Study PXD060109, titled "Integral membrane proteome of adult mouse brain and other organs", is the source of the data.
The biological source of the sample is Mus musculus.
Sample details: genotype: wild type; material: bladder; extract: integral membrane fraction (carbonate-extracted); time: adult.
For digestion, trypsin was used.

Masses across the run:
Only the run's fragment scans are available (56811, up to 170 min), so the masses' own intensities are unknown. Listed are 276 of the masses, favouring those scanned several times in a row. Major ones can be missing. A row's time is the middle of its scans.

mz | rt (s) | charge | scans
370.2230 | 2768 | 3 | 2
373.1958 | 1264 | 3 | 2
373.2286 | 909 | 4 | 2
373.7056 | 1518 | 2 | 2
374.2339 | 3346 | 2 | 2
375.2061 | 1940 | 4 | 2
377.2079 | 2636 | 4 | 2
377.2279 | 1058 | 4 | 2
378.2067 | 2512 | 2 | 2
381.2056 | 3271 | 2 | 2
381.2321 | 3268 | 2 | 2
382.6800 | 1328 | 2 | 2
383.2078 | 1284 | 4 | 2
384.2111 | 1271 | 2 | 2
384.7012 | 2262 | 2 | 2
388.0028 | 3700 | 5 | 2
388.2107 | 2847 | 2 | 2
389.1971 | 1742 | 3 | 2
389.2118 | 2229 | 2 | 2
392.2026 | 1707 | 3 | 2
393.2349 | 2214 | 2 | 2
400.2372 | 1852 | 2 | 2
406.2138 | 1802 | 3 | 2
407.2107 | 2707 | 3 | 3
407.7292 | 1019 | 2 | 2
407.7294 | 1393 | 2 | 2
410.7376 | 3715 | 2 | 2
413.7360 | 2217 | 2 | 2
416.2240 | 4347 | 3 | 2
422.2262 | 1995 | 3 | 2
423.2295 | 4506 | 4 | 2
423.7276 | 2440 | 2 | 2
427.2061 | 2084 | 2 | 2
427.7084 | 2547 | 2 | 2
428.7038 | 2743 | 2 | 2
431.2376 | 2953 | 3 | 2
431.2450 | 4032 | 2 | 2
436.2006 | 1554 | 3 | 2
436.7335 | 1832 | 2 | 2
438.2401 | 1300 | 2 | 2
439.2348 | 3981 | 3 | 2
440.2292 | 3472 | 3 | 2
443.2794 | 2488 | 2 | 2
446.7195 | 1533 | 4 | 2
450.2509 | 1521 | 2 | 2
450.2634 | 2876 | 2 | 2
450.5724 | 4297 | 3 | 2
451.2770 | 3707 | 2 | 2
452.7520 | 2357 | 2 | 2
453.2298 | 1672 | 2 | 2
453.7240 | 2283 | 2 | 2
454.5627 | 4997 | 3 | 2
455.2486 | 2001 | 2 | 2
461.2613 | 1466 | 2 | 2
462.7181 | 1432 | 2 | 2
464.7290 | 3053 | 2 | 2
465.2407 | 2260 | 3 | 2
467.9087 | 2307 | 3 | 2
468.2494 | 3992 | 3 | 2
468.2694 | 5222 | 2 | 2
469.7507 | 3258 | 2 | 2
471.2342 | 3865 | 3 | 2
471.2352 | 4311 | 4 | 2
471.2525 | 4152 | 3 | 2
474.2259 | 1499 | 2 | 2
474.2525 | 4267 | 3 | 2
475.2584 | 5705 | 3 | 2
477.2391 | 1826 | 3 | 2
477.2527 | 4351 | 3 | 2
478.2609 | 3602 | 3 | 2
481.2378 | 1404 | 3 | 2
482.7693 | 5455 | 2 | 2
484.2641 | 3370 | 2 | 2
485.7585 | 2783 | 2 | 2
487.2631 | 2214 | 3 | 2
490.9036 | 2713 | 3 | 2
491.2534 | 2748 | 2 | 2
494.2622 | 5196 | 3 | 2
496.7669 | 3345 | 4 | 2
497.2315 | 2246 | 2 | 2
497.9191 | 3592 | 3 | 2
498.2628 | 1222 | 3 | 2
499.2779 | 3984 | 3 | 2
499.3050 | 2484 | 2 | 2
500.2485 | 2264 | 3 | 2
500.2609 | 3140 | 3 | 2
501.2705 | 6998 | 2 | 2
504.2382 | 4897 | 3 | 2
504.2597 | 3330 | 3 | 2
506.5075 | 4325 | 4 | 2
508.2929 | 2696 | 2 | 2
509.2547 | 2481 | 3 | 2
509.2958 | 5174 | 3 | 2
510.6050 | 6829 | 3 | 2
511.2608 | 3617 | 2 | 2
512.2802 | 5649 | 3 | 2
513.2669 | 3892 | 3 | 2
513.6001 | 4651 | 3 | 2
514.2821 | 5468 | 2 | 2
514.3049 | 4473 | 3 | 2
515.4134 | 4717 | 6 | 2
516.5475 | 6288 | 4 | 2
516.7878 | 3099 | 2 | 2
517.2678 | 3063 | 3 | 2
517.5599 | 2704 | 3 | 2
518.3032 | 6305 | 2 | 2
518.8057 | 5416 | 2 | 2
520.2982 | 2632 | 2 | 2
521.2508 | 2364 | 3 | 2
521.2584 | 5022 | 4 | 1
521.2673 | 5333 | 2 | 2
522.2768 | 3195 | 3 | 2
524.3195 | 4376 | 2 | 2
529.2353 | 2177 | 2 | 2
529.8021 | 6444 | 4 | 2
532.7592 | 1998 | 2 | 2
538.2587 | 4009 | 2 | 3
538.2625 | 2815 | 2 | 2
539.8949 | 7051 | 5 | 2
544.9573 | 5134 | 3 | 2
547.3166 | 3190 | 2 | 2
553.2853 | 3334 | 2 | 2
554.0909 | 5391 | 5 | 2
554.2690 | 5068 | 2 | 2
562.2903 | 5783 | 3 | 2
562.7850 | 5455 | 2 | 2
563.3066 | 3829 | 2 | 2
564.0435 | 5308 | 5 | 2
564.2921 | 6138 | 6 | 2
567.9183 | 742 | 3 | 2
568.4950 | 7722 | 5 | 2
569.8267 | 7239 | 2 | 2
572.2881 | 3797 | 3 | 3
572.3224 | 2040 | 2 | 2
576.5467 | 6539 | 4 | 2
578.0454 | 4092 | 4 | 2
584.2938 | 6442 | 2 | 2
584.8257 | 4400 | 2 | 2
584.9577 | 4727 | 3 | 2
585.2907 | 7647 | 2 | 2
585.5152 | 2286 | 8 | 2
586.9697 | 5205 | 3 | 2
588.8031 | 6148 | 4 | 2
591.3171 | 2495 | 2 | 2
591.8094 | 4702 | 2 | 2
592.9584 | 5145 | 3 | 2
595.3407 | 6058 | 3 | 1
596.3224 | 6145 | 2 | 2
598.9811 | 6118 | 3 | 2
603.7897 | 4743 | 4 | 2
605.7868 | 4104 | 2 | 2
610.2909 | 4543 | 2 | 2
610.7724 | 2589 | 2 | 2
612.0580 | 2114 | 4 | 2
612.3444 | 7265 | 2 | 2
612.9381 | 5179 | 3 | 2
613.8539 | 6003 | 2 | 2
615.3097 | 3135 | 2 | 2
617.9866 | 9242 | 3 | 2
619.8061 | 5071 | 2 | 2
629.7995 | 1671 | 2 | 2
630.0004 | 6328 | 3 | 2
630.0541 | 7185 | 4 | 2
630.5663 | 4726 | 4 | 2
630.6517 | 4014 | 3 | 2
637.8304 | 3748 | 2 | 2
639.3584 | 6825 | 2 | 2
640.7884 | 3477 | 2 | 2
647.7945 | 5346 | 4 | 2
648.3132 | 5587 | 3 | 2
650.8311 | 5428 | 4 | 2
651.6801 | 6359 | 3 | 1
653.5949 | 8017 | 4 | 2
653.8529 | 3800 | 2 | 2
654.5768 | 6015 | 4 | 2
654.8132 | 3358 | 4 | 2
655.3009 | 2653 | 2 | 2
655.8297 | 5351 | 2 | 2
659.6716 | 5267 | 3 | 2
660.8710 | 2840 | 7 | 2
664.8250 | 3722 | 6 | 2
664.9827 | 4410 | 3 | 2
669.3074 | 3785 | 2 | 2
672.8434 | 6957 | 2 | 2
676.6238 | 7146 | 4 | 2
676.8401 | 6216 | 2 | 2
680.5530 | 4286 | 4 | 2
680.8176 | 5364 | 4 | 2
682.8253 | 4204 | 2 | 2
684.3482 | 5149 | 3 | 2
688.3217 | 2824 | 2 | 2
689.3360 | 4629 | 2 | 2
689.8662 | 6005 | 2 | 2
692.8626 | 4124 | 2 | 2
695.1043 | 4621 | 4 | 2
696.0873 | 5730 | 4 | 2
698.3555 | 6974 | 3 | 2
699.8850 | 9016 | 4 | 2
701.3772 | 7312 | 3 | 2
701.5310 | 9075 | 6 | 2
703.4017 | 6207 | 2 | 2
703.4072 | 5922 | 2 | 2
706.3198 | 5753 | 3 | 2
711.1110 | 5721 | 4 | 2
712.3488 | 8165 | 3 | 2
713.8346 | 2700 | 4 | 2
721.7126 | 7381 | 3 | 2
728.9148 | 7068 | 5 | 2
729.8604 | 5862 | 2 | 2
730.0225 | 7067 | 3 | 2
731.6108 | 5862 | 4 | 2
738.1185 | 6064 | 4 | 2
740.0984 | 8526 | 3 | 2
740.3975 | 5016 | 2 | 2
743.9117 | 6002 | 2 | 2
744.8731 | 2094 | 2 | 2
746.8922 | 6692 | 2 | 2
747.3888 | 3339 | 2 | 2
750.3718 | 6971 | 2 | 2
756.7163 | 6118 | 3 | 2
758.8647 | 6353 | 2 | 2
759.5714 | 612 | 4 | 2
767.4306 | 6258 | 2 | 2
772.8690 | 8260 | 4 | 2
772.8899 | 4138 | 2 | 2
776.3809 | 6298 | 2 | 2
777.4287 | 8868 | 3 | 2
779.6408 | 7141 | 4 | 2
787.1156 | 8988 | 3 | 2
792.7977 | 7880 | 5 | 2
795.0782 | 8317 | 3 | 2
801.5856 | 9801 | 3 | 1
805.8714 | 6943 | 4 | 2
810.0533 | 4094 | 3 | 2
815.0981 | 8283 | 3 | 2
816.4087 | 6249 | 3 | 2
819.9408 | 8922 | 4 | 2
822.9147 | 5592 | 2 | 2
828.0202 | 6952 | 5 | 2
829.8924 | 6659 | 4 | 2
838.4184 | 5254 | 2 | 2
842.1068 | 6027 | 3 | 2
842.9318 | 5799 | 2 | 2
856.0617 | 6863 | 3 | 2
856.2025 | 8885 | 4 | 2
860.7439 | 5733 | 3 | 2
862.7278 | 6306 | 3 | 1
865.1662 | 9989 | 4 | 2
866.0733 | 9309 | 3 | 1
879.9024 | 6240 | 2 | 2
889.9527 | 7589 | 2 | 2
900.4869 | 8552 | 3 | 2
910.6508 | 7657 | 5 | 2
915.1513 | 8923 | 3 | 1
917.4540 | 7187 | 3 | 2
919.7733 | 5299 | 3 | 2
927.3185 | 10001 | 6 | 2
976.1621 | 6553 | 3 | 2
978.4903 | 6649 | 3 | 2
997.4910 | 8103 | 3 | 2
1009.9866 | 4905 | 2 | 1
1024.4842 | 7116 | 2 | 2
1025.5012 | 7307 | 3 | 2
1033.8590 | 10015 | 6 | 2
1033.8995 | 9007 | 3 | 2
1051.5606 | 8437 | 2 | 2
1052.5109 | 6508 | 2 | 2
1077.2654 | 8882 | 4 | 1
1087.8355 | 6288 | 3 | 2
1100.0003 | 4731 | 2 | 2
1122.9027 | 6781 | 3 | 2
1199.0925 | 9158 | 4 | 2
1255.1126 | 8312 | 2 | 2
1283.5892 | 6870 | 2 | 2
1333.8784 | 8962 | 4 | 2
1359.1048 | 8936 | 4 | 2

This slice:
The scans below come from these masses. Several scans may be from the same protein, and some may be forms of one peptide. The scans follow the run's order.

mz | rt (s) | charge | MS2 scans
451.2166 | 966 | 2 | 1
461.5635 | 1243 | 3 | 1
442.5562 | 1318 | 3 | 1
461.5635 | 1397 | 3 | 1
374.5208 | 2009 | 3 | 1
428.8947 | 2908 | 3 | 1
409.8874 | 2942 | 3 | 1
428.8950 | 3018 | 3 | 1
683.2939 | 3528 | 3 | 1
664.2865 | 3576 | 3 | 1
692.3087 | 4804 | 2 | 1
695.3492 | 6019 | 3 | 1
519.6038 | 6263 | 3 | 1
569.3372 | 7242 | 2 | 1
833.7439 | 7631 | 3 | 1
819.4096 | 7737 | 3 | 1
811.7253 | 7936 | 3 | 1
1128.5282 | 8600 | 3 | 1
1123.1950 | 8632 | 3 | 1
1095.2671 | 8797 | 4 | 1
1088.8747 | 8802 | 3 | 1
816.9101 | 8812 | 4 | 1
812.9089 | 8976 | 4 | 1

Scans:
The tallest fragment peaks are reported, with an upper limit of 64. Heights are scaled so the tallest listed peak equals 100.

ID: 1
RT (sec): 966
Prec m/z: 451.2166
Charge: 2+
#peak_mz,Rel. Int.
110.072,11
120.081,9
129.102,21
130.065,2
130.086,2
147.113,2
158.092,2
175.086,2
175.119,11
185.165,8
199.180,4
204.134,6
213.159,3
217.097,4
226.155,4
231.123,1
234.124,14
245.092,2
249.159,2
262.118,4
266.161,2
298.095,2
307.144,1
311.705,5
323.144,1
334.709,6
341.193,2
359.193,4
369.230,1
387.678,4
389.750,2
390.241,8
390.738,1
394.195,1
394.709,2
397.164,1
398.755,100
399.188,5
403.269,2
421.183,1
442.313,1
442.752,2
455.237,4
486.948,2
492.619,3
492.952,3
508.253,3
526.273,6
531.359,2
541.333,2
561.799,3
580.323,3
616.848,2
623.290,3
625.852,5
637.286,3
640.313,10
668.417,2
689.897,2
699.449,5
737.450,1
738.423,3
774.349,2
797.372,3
Peptide: NFNAGGH(cam)K
Probability: 0.70
Explained peaks:
129.102	y1-H2O
234.124	a2
110.072	immonium H
640.313	y6
120.081	immonium F
526.273	y5
455.237	y4
262.118	b2
623.290	y6-NH3
341.193	y2
147.113	y1
130.086	y1-NH3
245.092	b2-NH3
394.195	y7++

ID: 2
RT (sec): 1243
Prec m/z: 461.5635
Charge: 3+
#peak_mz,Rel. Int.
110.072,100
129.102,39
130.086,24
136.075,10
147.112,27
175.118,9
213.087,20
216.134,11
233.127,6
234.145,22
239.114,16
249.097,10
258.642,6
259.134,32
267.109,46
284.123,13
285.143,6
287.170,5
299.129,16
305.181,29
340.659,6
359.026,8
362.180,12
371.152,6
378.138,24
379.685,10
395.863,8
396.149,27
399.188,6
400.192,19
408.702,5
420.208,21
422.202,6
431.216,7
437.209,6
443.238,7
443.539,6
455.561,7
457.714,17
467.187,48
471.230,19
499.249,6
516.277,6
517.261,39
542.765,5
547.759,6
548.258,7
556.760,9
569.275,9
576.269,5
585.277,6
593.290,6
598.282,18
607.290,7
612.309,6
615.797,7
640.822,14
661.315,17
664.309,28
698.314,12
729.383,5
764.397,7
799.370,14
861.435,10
Peptide: RDQALTEEH(cam)AR
Probability: 0.55
Not ruled out: RDQALTEE(cam)HAR, 0.20
These differ only in where the modification sits.
Explained peaks, taking the likeliest candidate:
110.072	immonium H
400.192	b3
471.230	b4
799.370	y6
698.314	y5
569.275	y4
175.118	y1
455.561	parent-H2O+++
548.258	y9-NH3++ M+1
547.759	y9-NH3++
399.188	b7-NH3++
285.143	y4++
340.659	y5-H2O++

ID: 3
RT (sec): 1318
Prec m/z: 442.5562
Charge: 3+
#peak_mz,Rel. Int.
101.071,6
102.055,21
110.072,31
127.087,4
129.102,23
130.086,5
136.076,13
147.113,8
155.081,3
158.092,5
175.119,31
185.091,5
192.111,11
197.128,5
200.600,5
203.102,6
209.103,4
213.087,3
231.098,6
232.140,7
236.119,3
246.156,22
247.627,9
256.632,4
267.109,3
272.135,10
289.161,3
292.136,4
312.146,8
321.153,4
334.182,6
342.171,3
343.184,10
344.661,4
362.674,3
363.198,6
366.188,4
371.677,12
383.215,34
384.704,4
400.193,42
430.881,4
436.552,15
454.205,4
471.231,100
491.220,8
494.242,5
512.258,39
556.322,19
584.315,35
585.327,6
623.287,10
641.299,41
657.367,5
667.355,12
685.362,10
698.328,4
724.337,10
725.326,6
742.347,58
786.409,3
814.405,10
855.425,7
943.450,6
Peptide: RDQALTEEHAR
Probability: 0.99
Explained peaks:
471.231	b4
742.347	y6
400.193	b3
641.299	y5
512.258	y4
584.315	b5
383.215	y3
110.072	immonium H
175.119	y1
246.156	y2
102.055	immonium E
556.322	a5
436.552	parent-H2O+++
371.677	y6++
667.355	b6-H2O
192.111	y3++
343.184	b6++
623.287	y5-H2O
724.337	y6-H2O
685.362	b6
272.135	b2
814.405	b7
247.627	y4-H2O++
312.146	y5-H2O++
855.425	y7
101.071	immonium Q
203.102	int(TE-CO)
943.450	b8
334.182	b6-H2O++
725.326	y6-NH3
231.098	int(TE)
494.242	y4-H2O
158.092	y1-NH3
200.600	b3++
657.367	a6
366.188	y3-NH3
256.632	y4++
321.153	y5++
454.205	b4-NH3
209.103	int(HA)
267.109	int(EH)
362.674	y6-H2O++
786.409	a7
236.119	b4++
213.087	int(TE-H2O)

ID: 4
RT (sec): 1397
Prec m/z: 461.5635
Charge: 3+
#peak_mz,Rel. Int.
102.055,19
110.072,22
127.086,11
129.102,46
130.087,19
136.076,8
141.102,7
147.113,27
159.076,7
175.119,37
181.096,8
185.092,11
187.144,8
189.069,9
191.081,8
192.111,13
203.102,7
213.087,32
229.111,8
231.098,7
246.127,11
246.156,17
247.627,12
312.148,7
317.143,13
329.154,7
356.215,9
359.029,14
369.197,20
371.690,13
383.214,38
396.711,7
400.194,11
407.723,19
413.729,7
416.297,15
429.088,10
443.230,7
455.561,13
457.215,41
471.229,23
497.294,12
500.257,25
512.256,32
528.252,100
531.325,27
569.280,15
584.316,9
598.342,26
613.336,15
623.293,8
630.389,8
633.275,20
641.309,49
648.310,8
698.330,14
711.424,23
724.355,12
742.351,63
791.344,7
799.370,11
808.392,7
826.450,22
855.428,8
Compared with scan 3, the neutral mass is about 57.02 Da heavier. Shared peaks include scan 3's y1, y2, y3, y3++, y4, y6 and y7. Moved by the same mass, divided by the ion's charge: scan 3's b2 to 329.154, b3 to 457.215, b3++ to 229.111, b4 to 528.252.
Peptide: (cam)-RDQALTEEHAR
Probability: 0.65
Not ruled out: RD(cam)QALTEEHAR, 0.10
These differ only in where the modification sits.
Explained peaks, taking the likeliest candidate:
528.252	b4
742.351	y6
457.215	b3
383.214	y3
175.119	y1
512.256	y4
213.087	int(TE-H2O)
500.257	a4
110.072	immonium H
102.055	immonium E
246.156	y2
455.561	parent-H2O+++
192.111	y3++
247.627	y4-H2O++
229.111	b3++
623.293	y5-H2O
855.428	y7
312.148	y5-H2O++
231.098	int(TE)
203.102	int(TE-CO)
329.154	b2

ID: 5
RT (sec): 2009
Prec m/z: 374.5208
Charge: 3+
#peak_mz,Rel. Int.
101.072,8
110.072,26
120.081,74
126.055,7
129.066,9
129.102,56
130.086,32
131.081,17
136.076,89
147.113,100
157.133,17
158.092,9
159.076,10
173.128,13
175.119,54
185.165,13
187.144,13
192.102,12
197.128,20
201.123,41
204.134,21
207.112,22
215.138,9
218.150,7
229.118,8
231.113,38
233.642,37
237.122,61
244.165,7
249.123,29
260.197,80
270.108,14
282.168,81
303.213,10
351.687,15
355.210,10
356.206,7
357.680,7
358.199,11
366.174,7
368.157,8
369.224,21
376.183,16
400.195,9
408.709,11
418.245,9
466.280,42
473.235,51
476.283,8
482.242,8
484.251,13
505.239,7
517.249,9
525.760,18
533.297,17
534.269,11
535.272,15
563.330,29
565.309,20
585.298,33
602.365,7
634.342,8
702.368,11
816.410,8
Peptide: ASFNHFDRK
Probability: 0.99
Explained peaks:
147.113	y1
120.081	immonium F
129.102	y1-H2O
473.235	y7-H2O++
130.086	y1-NH3
110.072	immonium H
565.309	y4
525.760	y8++
131.081	a2
351.687	y5++
702.368	y5
408.709	y6++
159.076	b2
303.213	y2
517.249	y8-NH3++
400.195	y6-NH3++
418.245	y3
816.410	y6
482.242	y7++

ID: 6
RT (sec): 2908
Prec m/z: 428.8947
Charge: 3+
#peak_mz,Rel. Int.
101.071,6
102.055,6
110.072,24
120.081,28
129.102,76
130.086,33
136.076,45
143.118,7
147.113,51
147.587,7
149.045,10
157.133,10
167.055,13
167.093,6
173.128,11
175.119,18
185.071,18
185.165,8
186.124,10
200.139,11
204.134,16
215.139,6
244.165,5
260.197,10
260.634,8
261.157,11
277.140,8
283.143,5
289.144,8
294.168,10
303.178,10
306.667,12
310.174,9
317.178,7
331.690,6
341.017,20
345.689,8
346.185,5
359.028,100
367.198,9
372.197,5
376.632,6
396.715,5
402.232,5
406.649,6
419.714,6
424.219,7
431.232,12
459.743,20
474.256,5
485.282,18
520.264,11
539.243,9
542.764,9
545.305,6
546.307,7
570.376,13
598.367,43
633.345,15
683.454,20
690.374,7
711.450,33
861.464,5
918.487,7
Peptide: HRPELID(cam)YGK
Probability: 0.70
Explained peaks:
129.102	y1-H2O
147.113	y1
136.076	immonium Y
130.086	y1-NH3
110.072	immonium H
459.743	b7++
204.134	y2
633.345	b5
520.264	b4
186.124	y2-H2O
294.168	b2
539.243	y4
367.198	y3
260.634	b4++
277.140	b2-NH3
918.487	b7
147.587	b2++
317.178	b5++
102.055	immonium E

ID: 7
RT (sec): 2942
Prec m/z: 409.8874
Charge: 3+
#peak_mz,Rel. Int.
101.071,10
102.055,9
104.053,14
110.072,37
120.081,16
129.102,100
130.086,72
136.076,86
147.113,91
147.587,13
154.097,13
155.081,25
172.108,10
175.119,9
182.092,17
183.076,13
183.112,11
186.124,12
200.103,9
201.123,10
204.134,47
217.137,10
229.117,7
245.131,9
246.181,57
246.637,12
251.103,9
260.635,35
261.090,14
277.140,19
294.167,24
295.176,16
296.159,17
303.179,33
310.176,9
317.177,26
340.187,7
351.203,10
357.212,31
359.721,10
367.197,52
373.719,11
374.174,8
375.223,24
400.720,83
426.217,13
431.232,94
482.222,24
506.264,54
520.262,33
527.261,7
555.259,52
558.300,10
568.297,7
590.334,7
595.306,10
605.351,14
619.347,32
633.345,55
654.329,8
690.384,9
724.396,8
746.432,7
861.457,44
Peptide: HRPELIDYGK
Probability: 0.99
Explained peaks:
129.102	y1-H2O
431.232	b7++
147.113	y1
136.076	immonium Y
130.086	y1-NH3
633.345	b5
367.197	y3
204.134	y2
861.457	b7
110.072	immonium H
260.635	b4++
520.262	b4
317.177	b5++
294.167	b2
482.222	y4
277.140	b2-NH3
605.351	a5
147.587	b2++
186.124	y2-H2O
373.719	b6++
595.306	y5
201.123	int(ID-CO)
102.055	immonium E
690.384	y6-H2O
746.432	b6
340.187	int(PEL)
229.117	int(ID)
568.297	int(PELID)

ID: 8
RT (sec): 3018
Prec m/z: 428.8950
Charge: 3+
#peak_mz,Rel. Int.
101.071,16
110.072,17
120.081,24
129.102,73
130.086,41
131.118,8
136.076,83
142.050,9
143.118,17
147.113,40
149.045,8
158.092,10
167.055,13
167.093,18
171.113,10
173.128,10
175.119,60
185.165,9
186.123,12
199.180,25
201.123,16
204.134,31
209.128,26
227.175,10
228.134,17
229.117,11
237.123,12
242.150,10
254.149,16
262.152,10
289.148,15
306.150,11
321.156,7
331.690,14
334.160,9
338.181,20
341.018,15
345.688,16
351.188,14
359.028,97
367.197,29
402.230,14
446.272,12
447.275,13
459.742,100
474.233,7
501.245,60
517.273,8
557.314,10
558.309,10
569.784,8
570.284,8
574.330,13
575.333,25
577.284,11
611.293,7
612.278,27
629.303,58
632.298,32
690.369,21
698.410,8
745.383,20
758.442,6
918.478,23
Against scan 7, this peptide measures about 57.02 Da heavier. The peaks in common include that scan's y1, y2 and y3. Moved by the same mass, divided by the ion's charge: that scan's b2 to 351.188, b4 to 577.284, b4++ to 289.148, b5 to 690.369, b5++ to 345.688.
Peptide: H(cam)RPELIDYGK
Probability: 0.65
Not ruled out: (cam)-HRPELIDYGK, 0.05
These differ only in where the modification sits.
Explained peaks, taking the likeliest candidate:
459.742	b7++
136.076	immonium Y
129.102	y1-H2O
130.086	y1-NH3
147.113	y1
204.134	y2
367.197	y3
918.478	b7
690.369	b5
167.093	a1
110.072	immonium H
345.688	b5++
289.148	b4++
402.230	b6++
351.188	b2
186.123	y2-H2O
577.284	b4
334.160	b2-NH3
570.284	b9++ M+1
569.784	b9++

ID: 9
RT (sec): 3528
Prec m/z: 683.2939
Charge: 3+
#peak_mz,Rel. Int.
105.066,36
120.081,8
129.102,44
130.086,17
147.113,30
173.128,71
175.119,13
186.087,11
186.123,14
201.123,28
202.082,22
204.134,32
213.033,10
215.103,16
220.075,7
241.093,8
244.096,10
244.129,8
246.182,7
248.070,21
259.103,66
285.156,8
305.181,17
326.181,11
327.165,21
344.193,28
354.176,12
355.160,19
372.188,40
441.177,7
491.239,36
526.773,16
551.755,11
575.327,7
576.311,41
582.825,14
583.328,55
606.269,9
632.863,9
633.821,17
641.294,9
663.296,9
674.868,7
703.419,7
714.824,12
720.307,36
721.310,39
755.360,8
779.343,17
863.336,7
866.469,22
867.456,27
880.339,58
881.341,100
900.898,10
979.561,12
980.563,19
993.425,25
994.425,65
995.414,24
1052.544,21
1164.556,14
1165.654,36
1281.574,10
Peptide: SC(cam)SGVEFSTSGH(cam)AYTDTGK
Probability: 0.35
Explained peaks:
129.102	y1-H2O
204.134	y2
147.113	y1
248.070	b2
305.181	y3
130.086	y1-NH3
779.343	y14++
186.123	y2-H2O
714.824	y13++
900.898	y17++
1281.574	y12
641.294	y12++
755.360	y7
120.081	immonium F
220.075	a2
863.336	b16-H2O++

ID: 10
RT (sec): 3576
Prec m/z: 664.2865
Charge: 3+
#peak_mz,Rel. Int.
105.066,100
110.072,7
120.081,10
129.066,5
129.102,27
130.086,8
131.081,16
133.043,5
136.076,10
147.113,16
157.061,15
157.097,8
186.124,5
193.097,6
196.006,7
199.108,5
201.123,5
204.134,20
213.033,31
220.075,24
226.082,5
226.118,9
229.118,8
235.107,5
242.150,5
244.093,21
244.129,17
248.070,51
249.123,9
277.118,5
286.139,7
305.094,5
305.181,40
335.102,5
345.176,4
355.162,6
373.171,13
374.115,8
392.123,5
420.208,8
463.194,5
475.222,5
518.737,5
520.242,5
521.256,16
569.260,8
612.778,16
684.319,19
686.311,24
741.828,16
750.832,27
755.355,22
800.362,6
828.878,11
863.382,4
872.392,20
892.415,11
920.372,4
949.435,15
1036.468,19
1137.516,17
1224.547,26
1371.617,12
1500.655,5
Peptide: SC(cam)SGVEFSTSGHAYTDTGK
Probability: 0.99
Explained peaks:
248.070	b2
305.181	y3
129.102	y1-H2O
750.832	y14++
1224.547	y12
686.311	y13++
220.075	a2
755.355	y7
204.134	y2
872.392	y17++
684.319	y6
1036.468	y10
244.129	int(SGV)
1137.516	y11
741.828	y14-H2O++
521.256	y5
612.778	y12++
147.113	y1
949.435	y9
373.171	int(SGVE)
1371.617	y13
828.878	y16++
892.415	y8
120.081	immonium F
136.076	immonium Y
226.118	int(SGV-H2O)
249.123	int(EF-CO)
420.208	y4
157.097	int(GV)
569.260	y11++
229.118	int(VE)
130.086	y1-NH3
374.115	b4-H2O
286.139	int(GVE)
110.072	immonium H
800.362	y15++
133.043	immonium C(cam)
235.107	int(FS)
392.123	b4
305.094	int(C(cam)SG)
475.222	y9++
518.737	y10++
1500.655	y14
201.123	int(VE-CO)
335.102	b3
277.118	int(EF)
186.124	y2-H2O
863.382	y17-H2O++

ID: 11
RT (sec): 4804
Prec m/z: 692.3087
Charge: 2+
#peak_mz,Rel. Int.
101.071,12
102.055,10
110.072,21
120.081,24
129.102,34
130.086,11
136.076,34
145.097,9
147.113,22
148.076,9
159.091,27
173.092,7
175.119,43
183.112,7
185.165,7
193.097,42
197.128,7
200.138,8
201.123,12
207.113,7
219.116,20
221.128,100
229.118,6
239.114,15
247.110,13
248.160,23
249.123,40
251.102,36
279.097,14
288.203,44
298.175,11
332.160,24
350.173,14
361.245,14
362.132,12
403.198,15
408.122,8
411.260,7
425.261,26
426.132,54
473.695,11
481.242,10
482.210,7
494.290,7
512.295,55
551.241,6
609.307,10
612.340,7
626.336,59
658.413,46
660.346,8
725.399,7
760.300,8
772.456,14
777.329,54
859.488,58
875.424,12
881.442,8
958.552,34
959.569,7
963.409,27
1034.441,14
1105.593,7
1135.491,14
Peptide: TFTAWC(triox)NSHLR
Probability: 0.90
Explained peaks:
221.128	a2
626.336	y5
512.295	y4
777.329	y6
288.203	y2
175.119	y1
249.123	b2
963.409	y7
159.091	immonium W
425.261	y3
332.160	b3-H2O
120.081	immonium F
110.072	immonium H
403.198	b4-H2O
1135.491	y9
1034.441	y8
350.173	b3
473.695	y7-NH3++
609.307	y5-NH3
145.097	int(TA-CO)
760.300	y6-NH3
482.210	y7++
173.092	int(TA)

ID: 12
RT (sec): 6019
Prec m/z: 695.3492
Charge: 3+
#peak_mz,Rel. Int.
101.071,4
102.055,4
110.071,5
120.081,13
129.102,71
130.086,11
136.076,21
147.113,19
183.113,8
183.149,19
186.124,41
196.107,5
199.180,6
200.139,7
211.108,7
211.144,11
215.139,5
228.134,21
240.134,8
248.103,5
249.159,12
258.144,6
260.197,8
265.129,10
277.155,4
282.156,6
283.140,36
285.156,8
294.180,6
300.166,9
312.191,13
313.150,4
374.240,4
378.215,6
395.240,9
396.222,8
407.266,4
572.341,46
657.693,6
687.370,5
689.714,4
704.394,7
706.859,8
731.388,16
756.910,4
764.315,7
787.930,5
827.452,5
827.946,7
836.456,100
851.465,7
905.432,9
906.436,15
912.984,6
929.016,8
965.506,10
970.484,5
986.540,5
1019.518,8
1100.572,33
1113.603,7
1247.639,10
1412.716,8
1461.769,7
Peptide: VQEKC(triox)QLEINFNTLQTK
Probability: 0.35
Explained peaks:
129.102	y1-H2O
572.341	y5-H2O
228.134	b2
147.113	y1
120.081	immonium F
130.086	y1-NH3
965.506	y8
211.108	b2-NH3
704.394	y6
851.465	y7
200.139	a2
687.370	y6-NH3
102.055	immonium E
101.071	immonium Q

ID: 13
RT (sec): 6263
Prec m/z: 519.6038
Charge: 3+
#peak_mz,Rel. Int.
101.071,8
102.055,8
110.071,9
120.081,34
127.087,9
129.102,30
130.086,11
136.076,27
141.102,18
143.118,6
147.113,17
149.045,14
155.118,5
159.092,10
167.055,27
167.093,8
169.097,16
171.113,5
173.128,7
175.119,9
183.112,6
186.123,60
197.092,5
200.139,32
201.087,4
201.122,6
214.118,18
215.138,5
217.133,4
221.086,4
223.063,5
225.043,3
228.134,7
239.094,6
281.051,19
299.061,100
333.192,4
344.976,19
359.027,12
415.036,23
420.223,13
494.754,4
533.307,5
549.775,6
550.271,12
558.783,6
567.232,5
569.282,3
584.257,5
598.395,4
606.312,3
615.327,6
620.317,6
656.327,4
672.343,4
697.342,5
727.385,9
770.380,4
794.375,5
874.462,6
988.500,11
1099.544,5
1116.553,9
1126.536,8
Peptide: NVNIQNFH(cam)ISWK
Probability: 0.90
Explained peaks:
186.123	a2
120.081	immonium F
129.102	y1-H2O
214.118	b2
147.113	y1
420.223	y3
550.271	y8-NH3++
130.086	y1-NH3
988.500	y7
159.092	immonium W
110.071	immonium H
727.385	y5
1116.553	y8
101.071	immonium Q
549.775	y8-H2O++
615.327	y9++
558.783	y8++
874.462	y6
584.257	int(QNFH(cam))
533.307	y4
697.342	b11-NH3++
197.092	b2-NH3
333.192	y2
494.754	y7++
672.343	y10++
569.282	int(NFH(cam)I)

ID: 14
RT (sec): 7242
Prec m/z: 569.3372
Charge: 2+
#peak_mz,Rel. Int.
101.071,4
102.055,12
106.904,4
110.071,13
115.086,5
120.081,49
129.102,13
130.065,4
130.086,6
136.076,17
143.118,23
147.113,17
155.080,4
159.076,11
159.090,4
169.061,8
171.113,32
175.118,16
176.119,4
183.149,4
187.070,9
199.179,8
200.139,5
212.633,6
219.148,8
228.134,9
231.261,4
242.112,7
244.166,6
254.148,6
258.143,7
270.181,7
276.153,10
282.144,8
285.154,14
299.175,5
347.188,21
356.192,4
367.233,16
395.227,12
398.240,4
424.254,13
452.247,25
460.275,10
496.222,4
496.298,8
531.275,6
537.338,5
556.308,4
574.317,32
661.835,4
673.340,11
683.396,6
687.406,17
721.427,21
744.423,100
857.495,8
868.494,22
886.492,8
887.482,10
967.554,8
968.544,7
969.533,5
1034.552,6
Peptide: VAVFFGGLSIK
Probability: 0.70
Explained peaks:
120.081	immonium F
171.113	b2
143.118	a2
868.494	y8
721.427	y7
147.113	y1
129.102	y1-H2O
228.134	int(GGL)
967.554	y9
258.143	int(GLS)
270.181	b3
130.086	y1-NH3

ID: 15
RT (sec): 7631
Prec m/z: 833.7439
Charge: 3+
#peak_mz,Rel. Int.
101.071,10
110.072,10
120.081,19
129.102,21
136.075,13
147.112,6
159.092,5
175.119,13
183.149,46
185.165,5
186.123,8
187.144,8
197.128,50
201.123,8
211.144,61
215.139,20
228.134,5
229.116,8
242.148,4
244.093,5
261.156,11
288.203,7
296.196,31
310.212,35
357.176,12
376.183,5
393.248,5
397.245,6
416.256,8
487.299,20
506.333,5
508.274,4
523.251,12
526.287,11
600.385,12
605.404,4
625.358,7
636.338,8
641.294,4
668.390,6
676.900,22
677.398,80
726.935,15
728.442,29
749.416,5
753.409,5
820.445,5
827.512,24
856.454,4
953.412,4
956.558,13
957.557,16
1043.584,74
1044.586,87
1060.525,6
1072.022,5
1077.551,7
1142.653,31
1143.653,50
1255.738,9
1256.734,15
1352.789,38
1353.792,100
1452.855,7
Peptide: IDQLEC(cam)DH(cam)QLIQEALIFDNK
Probability: 0.25
Not ruled out: IDQLEC(cam)D(cam)HQLIQEALIFDNK, 0.10; IDQLE(cam)C(cam)DHQLIQEALIFDNK, 0.05
These differ only in where the modification sits.
Explained peaks, taking the likeliest candidate:
129.102	y1-H2O
120.081	immonium F
357.176	b3
523.251	y4
261.156	y2
101.071	immonium Q
110.072	immonium H
636.338	y5
229.116	b2
201.123	a2
1077.551	y9
147.112	y1
1060.525	y9-NH3
820.445	y7
376.183	y3
1072.022	y17++
749.416	y6

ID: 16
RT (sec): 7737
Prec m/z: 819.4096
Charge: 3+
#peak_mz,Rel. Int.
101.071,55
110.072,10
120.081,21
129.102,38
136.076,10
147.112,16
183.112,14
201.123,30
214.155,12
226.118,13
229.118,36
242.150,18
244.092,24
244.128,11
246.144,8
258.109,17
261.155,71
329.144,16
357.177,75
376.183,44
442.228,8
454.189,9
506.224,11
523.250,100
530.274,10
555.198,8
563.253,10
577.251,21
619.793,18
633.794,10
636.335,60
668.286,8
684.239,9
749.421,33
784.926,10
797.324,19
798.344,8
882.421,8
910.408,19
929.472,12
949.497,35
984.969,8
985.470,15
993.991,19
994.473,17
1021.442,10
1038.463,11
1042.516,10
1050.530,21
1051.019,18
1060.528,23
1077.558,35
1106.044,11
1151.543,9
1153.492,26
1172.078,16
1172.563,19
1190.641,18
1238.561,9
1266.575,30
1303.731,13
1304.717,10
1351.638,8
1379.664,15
Peptide: no reliable match

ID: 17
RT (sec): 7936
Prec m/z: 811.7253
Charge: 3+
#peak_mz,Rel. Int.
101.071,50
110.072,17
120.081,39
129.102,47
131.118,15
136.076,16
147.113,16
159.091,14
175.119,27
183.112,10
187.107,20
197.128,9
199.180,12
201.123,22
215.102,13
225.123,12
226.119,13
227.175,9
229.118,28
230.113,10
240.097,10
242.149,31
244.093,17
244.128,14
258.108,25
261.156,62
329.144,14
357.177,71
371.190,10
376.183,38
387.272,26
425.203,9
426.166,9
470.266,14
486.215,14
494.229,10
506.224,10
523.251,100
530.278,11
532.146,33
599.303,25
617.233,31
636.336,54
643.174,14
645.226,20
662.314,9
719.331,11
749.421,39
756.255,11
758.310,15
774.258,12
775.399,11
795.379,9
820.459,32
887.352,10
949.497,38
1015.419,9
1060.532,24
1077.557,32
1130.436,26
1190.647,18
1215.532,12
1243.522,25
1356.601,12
Peptide: IDQLEC(triox)DHQLIQEALIFDNK
Probability: 0.85
Explained peaks:
523.251	y4
357.177	b3
261.156	y2
636.336	y5
101.071	immonium Q
129.102	y1-H2O
120.081	immonium F
749.421	y6
949.497	y8
376.183	y3
532.146	int(C(triox)DHQ)
1077.557	y9
820.459	y7
242.149	int(QL)
229.118	b2
1130.436	b9
258.108	int(QE)
1243.522	b10
599.303	b5
1060.532	y9-NH3
201.123	a2
1190.647	y10
244.093	int(DQ)
110.072	immonium H
147.113	y1
329.144	int(QEA)
244.128	y2-NH3
470.266	b4
199.180	int(LI-CO)
1356.601	b11
1215.532	a10
530.278	y9-H2O++
371.190	int(QLE)
506.224	y4-NH3
240.097	int(QE-H2O)
230.113	int(QE-CO)
227.175	int(LI)

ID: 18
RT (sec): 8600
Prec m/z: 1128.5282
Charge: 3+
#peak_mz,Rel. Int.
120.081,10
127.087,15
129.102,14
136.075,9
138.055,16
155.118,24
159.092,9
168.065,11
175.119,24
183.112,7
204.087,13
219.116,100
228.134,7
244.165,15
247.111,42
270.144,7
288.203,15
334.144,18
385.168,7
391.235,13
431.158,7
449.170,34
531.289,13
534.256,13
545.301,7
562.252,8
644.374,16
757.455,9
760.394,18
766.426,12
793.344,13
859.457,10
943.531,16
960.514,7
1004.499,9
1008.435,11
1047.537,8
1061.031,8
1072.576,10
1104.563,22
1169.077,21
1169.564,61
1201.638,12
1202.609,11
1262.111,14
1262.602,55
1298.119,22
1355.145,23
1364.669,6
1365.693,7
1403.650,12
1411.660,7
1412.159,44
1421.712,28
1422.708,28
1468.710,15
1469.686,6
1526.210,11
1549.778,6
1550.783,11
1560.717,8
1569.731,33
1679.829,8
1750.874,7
Peptide: M(ox)VSDINNAWGC(cam)LEQAEKGYEEWLLNEIR
Probability: 0.99
Explained peaks:
219.116	a2
247.111	b2
449.170	b4
1422.708	y11 M+1
1421.712	y11
175.119	y1
1169.077	y19++
334.144	b3
943.531	y7
644.374	y5
288.203	y2
1262.111	y20++
531.289	y4
534.256	a5
1201.638	y9
1550.783	y12 M+1
1072.576	y8
136.075	immonium Y
159.092	immonium W
757.455	y6
562.252	b5
1560.717	y26-NH3++
183.112	b2-CH4SO
270.144	b3-CH4SO
431.158	b4-H2O
385.168	b4-CH4SO
1411.660	y23++
1549.778	y12
1364.669	y10
Probably mixed in: DSGRDYVSQFESSSLGQQLNLNLLENWDTLGSTVSQLQER, charge 4, m/z 1129.30; its peaks: y4 545.301, y6 760.394, b7 793.344, y7 859.457, y8 960.514, b9 1008.435, y9 1047.537, y10 1104.563

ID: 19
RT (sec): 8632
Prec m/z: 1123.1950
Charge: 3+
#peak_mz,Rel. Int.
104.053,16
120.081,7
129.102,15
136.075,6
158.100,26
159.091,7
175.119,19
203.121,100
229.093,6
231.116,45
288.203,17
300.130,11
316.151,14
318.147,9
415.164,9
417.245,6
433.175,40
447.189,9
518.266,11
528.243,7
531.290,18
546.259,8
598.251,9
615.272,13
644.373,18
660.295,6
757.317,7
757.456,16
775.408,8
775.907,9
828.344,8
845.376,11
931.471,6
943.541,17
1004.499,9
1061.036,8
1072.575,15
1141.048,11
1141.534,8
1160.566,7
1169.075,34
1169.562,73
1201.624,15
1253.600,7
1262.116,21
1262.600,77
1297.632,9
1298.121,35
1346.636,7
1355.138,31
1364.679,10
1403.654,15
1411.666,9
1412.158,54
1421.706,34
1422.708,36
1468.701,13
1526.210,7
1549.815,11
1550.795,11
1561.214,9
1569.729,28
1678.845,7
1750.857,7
Relative to scan 18, the neutral mass is about 16.00 Da lighter. The peaks in common include that scan's y7, y8, y9, y10, y11, y19++, y20++ and y23++. Moved by the same mass: that scan's b2 to 231.116, b3 to 318.147, b4 to 433.175, b5 to 546.259.
Peptide: MVSDINNAWGC(cam)LEQAEKGYEEWLLNEIR
Probability: 0.99
Explained peaks:
203.121	a2
231.116	b2
433.175	b4
1422.708	y11 M+1
1421.706	y11
1169.075	y19++
1262.116	y20++
175.119	y1
644.373	y5
531.290	y4
943.541	y7
288.203	y2
104.053	immonium M
757.456	y6
1201.624	y9
1072.575	y8
316.151	int(SDI)
518.266	a5
300.130	int(NNA)
845.376	b8
1549.815	y12
1364.679	y10
415.164	b4-H2O
1411.666	y23++
318.147	b3
775.907	y12++ M+1
1297.632	y21++
546.259	b5
775.408	y12++
828.344	b8-NH3
1253.600	y20-NH3++
757.317	b7-NH3
1160.566	y19-NH3++
528.243	b5-H2O
159.091	immonium W
1678.845	y13
136.075	immonium Y
417.245	y3
229.093	int(NN)
660.295	b6

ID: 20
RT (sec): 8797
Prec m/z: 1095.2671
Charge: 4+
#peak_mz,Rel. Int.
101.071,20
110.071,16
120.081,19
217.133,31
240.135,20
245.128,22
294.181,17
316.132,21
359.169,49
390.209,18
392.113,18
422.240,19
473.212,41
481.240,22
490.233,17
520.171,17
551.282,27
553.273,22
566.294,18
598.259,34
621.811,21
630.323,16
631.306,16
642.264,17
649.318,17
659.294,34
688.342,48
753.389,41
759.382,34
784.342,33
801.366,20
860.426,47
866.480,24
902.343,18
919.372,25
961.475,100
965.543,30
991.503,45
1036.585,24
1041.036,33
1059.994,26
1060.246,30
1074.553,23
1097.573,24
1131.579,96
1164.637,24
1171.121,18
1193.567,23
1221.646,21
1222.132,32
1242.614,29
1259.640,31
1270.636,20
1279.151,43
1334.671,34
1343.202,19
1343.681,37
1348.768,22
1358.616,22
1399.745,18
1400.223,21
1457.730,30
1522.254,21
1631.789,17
Peptide: AAPFNNWMEGAM(ox)EDLQDTFIVHTIEEIQGLTTAHEQFK
Probability: 0.60
Not ruled out: AAPFNNWM(ox)EGAMEDLQDTFIVHTIEEIQGLTTAHEQFK, 0.40
These differ only in where the modification sits.
Explained peaks, taking the likeliest candidate:
961.475	y8
1131.579	y10
359.169	int(PFN)
688.342	y5
860.426	y7
991.503	y17++
1279.151	y22++
473.212	int(PFNN)
598.259	b6-NH3
1334.671	y23-NH3++
759.382	y6
659.294	int(PFNNW)
1041.036	y18++
784.342	b7-NH3
217.133	int(PF-CO)
1259.640	y11
1242.614	y11-NH3
551.282	y4
1097.573	y19++
1074.553	y9
245.128	int(PF)
481.240	y8++
621.811	y11-NH3++
1221.646	y21++
101.071	immonium Q
801.366	b7
1270.636	y22-NH3++
240.135	b3
120.081	immonium F
422.240	y3
566.294	y10++
1171.121	y20++
392.113	int(M(ox)ED)
294.181	y2
630.323	y11++
110.071	immonium H

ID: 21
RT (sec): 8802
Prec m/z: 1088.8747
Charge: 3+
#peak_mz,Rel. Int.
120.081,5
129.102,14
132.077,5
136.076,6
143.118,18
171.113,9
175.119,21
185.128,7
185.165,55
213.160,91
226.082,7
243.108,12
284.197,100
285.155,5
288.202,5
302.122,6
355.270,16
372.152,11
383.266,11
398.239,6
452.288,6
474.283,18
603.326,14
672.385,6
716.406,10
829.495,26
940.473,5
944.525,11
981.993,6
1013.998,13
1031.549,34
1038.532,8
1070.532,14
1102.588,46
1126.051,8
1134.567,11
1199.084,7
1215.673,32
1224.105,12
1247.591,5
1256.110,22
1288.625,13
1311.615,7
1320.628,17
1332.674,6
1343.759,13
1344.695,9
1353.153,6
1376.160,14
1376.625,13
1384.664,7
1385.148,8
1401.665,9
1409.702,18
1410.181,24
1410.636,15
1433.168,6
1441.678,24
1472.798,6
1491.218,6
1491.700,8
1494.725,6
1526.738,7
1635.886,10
Peptide: VLAVNQENEQLM(ox)EDYEKLASDLLEWIR
Probability: 0.99
Explained peaks:
284.197	b3
213.160	b2
185.165	a2
1102.588	y9
1031.549	y8
1215.673	y10
829.495	y6
1441.678	y23++
1256.110	y20++
175.119	y1
474.283	y3
143.118	int(AV-CO)
1320.628	y21++
355.270	a4
603.326	y4
1376.160	y22-NH3++
1070.532	y17++
1343.759	y11
1288.625	y21-CH4SO++
1013.998	y16++
243.108	int(NQ)
1224.105	y20-CH4SO++
944.525	y7
372.152	int(NQE)
383.266	b4
1134.567	y18++
716.406	y5
1635.886	y13
171.113	int(AV)
1038.532	y17-CH4SO++
1126.051	y18-NH3++
1384.664	y22++
185.128	int(LA)
1311.615	y21-H2O++
1526.738	y25++
1199.084	y19++
398.239	int(LAVN)
1472.798	y12
1433.168	y23-NH3++
672.385	y11++
1491.218	y24++
136.076	immonium Y
981.993	y16-CH4SO++
1494.725	y25-CH4SO++
1247.591	y20-NH3++
285.155	int(AVN)
288.202	y2
940.473	y15++

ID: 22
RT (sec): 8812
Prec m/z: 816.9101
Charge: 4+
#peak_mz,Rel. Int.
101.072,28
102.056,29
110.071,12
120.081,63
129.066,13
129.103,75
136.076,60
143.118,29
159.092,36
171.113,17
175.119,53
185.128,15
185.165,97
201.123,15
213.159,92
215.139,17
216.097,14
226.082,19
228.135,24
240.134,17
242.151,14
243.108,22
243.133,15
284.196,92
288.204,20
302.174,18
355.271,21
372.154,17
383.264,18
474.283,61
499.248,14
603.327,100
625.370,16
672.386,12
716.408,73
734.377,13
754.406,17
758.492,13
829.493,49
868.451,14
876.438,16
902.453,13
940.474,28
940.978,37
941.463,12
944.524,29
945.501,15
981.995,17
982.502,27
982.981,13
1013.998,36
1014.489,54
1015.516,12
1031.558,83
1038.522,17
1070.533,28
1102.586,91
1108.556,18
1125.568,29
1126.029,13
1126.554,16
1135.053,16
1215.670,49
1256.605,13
Same neutral mass as scan 21, at another charge and at about the same time. Recurring here: scan 21's y7, y8, y9, y10, y11++, y15++, y16++ and y17++.
Peptide: VLAVNQENEQLM(ox)EDYEKLASDLLEWIR
Probability: 0.99
Explained peaks:
603.327	y4
185.165	a2
213.159	b2
284.196	b3
1102.586	y9
1031.558	y8
716.408	y5
474.283	y3
136.076	immonium Y
175.119	y1
829.493	y6
1215.670	y10
940.978	y15++ M+1
159.092	immonium W
1013.998	y16++
102.056	immonium E
143.118	int(AV-CO)
944.524	y7
101.072	immonium Q
940.474	y15++
1070.533	y17++
982.502	y16-CH4SO++ M+1
243.108	int(NQ)
355.271	a4
288.204	y2
383.264	b4
754.406	b7
215.139	int(LE-CO)
171.113	int(AV)
372.154	int(NQE)
981.995	y16-CH4SO++
625.370	b6
185.128	int(LA)
243.133	int(LE)
868.451	b8
242.151	int(QL)
672.386	y11++

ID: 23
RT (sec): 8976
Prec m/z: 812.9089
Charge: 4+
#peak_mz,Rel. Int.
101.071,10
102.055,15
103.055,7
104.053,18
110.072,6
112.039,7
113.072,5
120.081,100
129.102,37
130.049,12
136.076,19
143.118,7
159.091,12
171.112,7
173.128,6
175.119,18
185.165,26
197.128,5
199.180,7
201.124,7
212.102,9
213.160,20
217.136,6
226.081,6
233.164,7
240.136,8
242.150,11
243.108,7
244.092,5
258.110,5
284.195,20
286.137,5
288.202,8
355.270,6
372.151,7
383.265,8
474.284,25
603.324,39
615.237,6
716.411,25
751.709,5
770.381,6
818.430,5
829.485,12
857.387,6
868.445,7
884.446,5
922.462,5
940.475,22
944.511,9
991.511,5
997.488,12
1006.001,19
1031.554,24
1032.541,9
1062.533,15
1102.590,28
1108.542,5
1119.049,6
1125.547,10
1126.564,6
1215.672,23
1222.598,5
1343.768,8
Against scan 21, the neutral mass is about 16.00 Da lighter. Recurring here: that scan's y5, y6, y7, y8, y9, y10, y11 and y15++. Moved by the same mass, divided by the ion's charge: scan 21's y16++ to 1006.001, y17++ to 1062.533, y18++ to 1126.564.
Peptide: VLAVNQENEQLMEDYEKLASDLLEWIR
Probability: 0.99
Explained peaks:
603.324	y4
1102.590	y9
185.165	a2
474.284	y3
716.411	y5
1031.554	y8
1215.672	y10
940.475	y15++
284.195	b3
213.160	b2
136.076	immonium Y
1006.001	y16++
175.119	y1
104.053	immonium M
1062.533	y17++
102.055	immonium E
829.485	y6
997.488	b9
159.091	immonium W
242.150	int(QL)
101.071	immonium Q
1125.547	b10
944.511	y7
383.265	b4
1343.768	y11
288.202	y2
143.118	int(AV-CO)
243.108	int(NQ)
372.151	int(NQE)
171.112	int(AV)
868.445	b8
1126.564	y18++
355.270	a4
226.081	int(EN-H2O)
818.430	y13++
244.092	int(EN)
1108.542	b10-NH3
258.110	int(QE)

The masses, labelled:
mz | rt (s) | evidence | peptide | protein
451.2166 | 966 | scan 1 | NFNAGGH(cam)K (uncertain) | Vdac3, if the peptide is right
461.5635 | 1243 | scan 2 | RDQALTEEH(cam)AR (uncertain) | Actn1, if the peptide is right
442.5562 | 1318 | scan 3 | RDQALTEEHAR | Actn1
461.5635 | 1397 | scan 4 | (cam)-RDQALTEEHAR (uncertain) | Actn1, if the peptide is right
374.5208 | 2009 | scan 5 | ASFNHFDRK | a variant or close relative of Actn1
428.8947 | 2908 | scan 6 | HRPELID(cam)YGK (uncertain) | Actn1, if the peptide is right
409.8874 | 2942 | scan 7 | HRPELIDYGK | Actn1
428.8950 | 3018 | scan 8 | H(cam)RPELIDYGK (uncertain) | Actn1, if the peptide is right
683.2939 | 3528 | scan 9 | SC(cam)SGVEFSTSGH(cam)AYTDTGK (only a guess) | Vdac3, if the peptide is right
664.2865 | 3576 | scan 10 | SC(cam)SGVEFSTSGHAYTDTGK | Vdac3
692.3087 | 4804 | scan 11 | TFTAWC(triox)NSHLR | Actn1 (or a close relative)
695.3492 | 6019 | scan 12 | VQEKC(triox)QLEINFNTLQTK (only a guess) | Actn1 (or a close relative), if the peptide is right
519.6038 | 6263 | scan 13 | NVNIQNFH(cam)ISWK | Actn1
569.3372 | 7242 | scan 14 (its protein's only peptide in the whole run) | VAVFFGGLSIK (uncertain) | Ddx39b, if the peptide is right (rests on one peptide)
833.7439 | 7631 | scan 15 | IDQLEC(cam)DH(cam)QLIQEALIFDNK (only a guess) | Actn1, if the peptide is right
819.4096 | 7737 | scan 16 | unknown | -
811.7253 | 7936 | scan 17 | IDQLEC(triox)DHQLIQEALIFDNK | Actn1
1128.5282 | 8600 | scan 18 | M(ox)VSDINNAWGC(cam)LEQAEKGYEEWLLNEIR | Actn1
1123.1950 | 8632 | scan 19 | MVSDINNAWGC(cam)LEQAEKGYEEWLLNEIR | Actn1
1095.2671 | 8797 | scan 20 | AAPFNNWMEGAM(ox)EDLQDTFIVHTIEEIQGLTTAHEQFK (site uncertain) | Actn1
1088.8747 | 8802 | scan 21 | VLAVNQENEQLM(ox)EDYEKLASDLLEWIR | Actn1
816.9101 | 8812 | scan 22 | VLAVNQENEQLM(ox)EDYEKLASDLLEWIR | Actn1
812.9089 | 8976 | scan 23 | VLAVNQENEQLMEDYEKLASDLLEWIR | Actn1

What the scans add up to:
- Scans 3, 5, 7, 11, 13, 17, 18, 19, 20, 21, 22 and 23: 9 peptides of Alpha-actinin-1 (Actn1, Q7TPR4) or of its close relatives. Scans 2, 4, 6, 8, 12 and 15 may belong here too.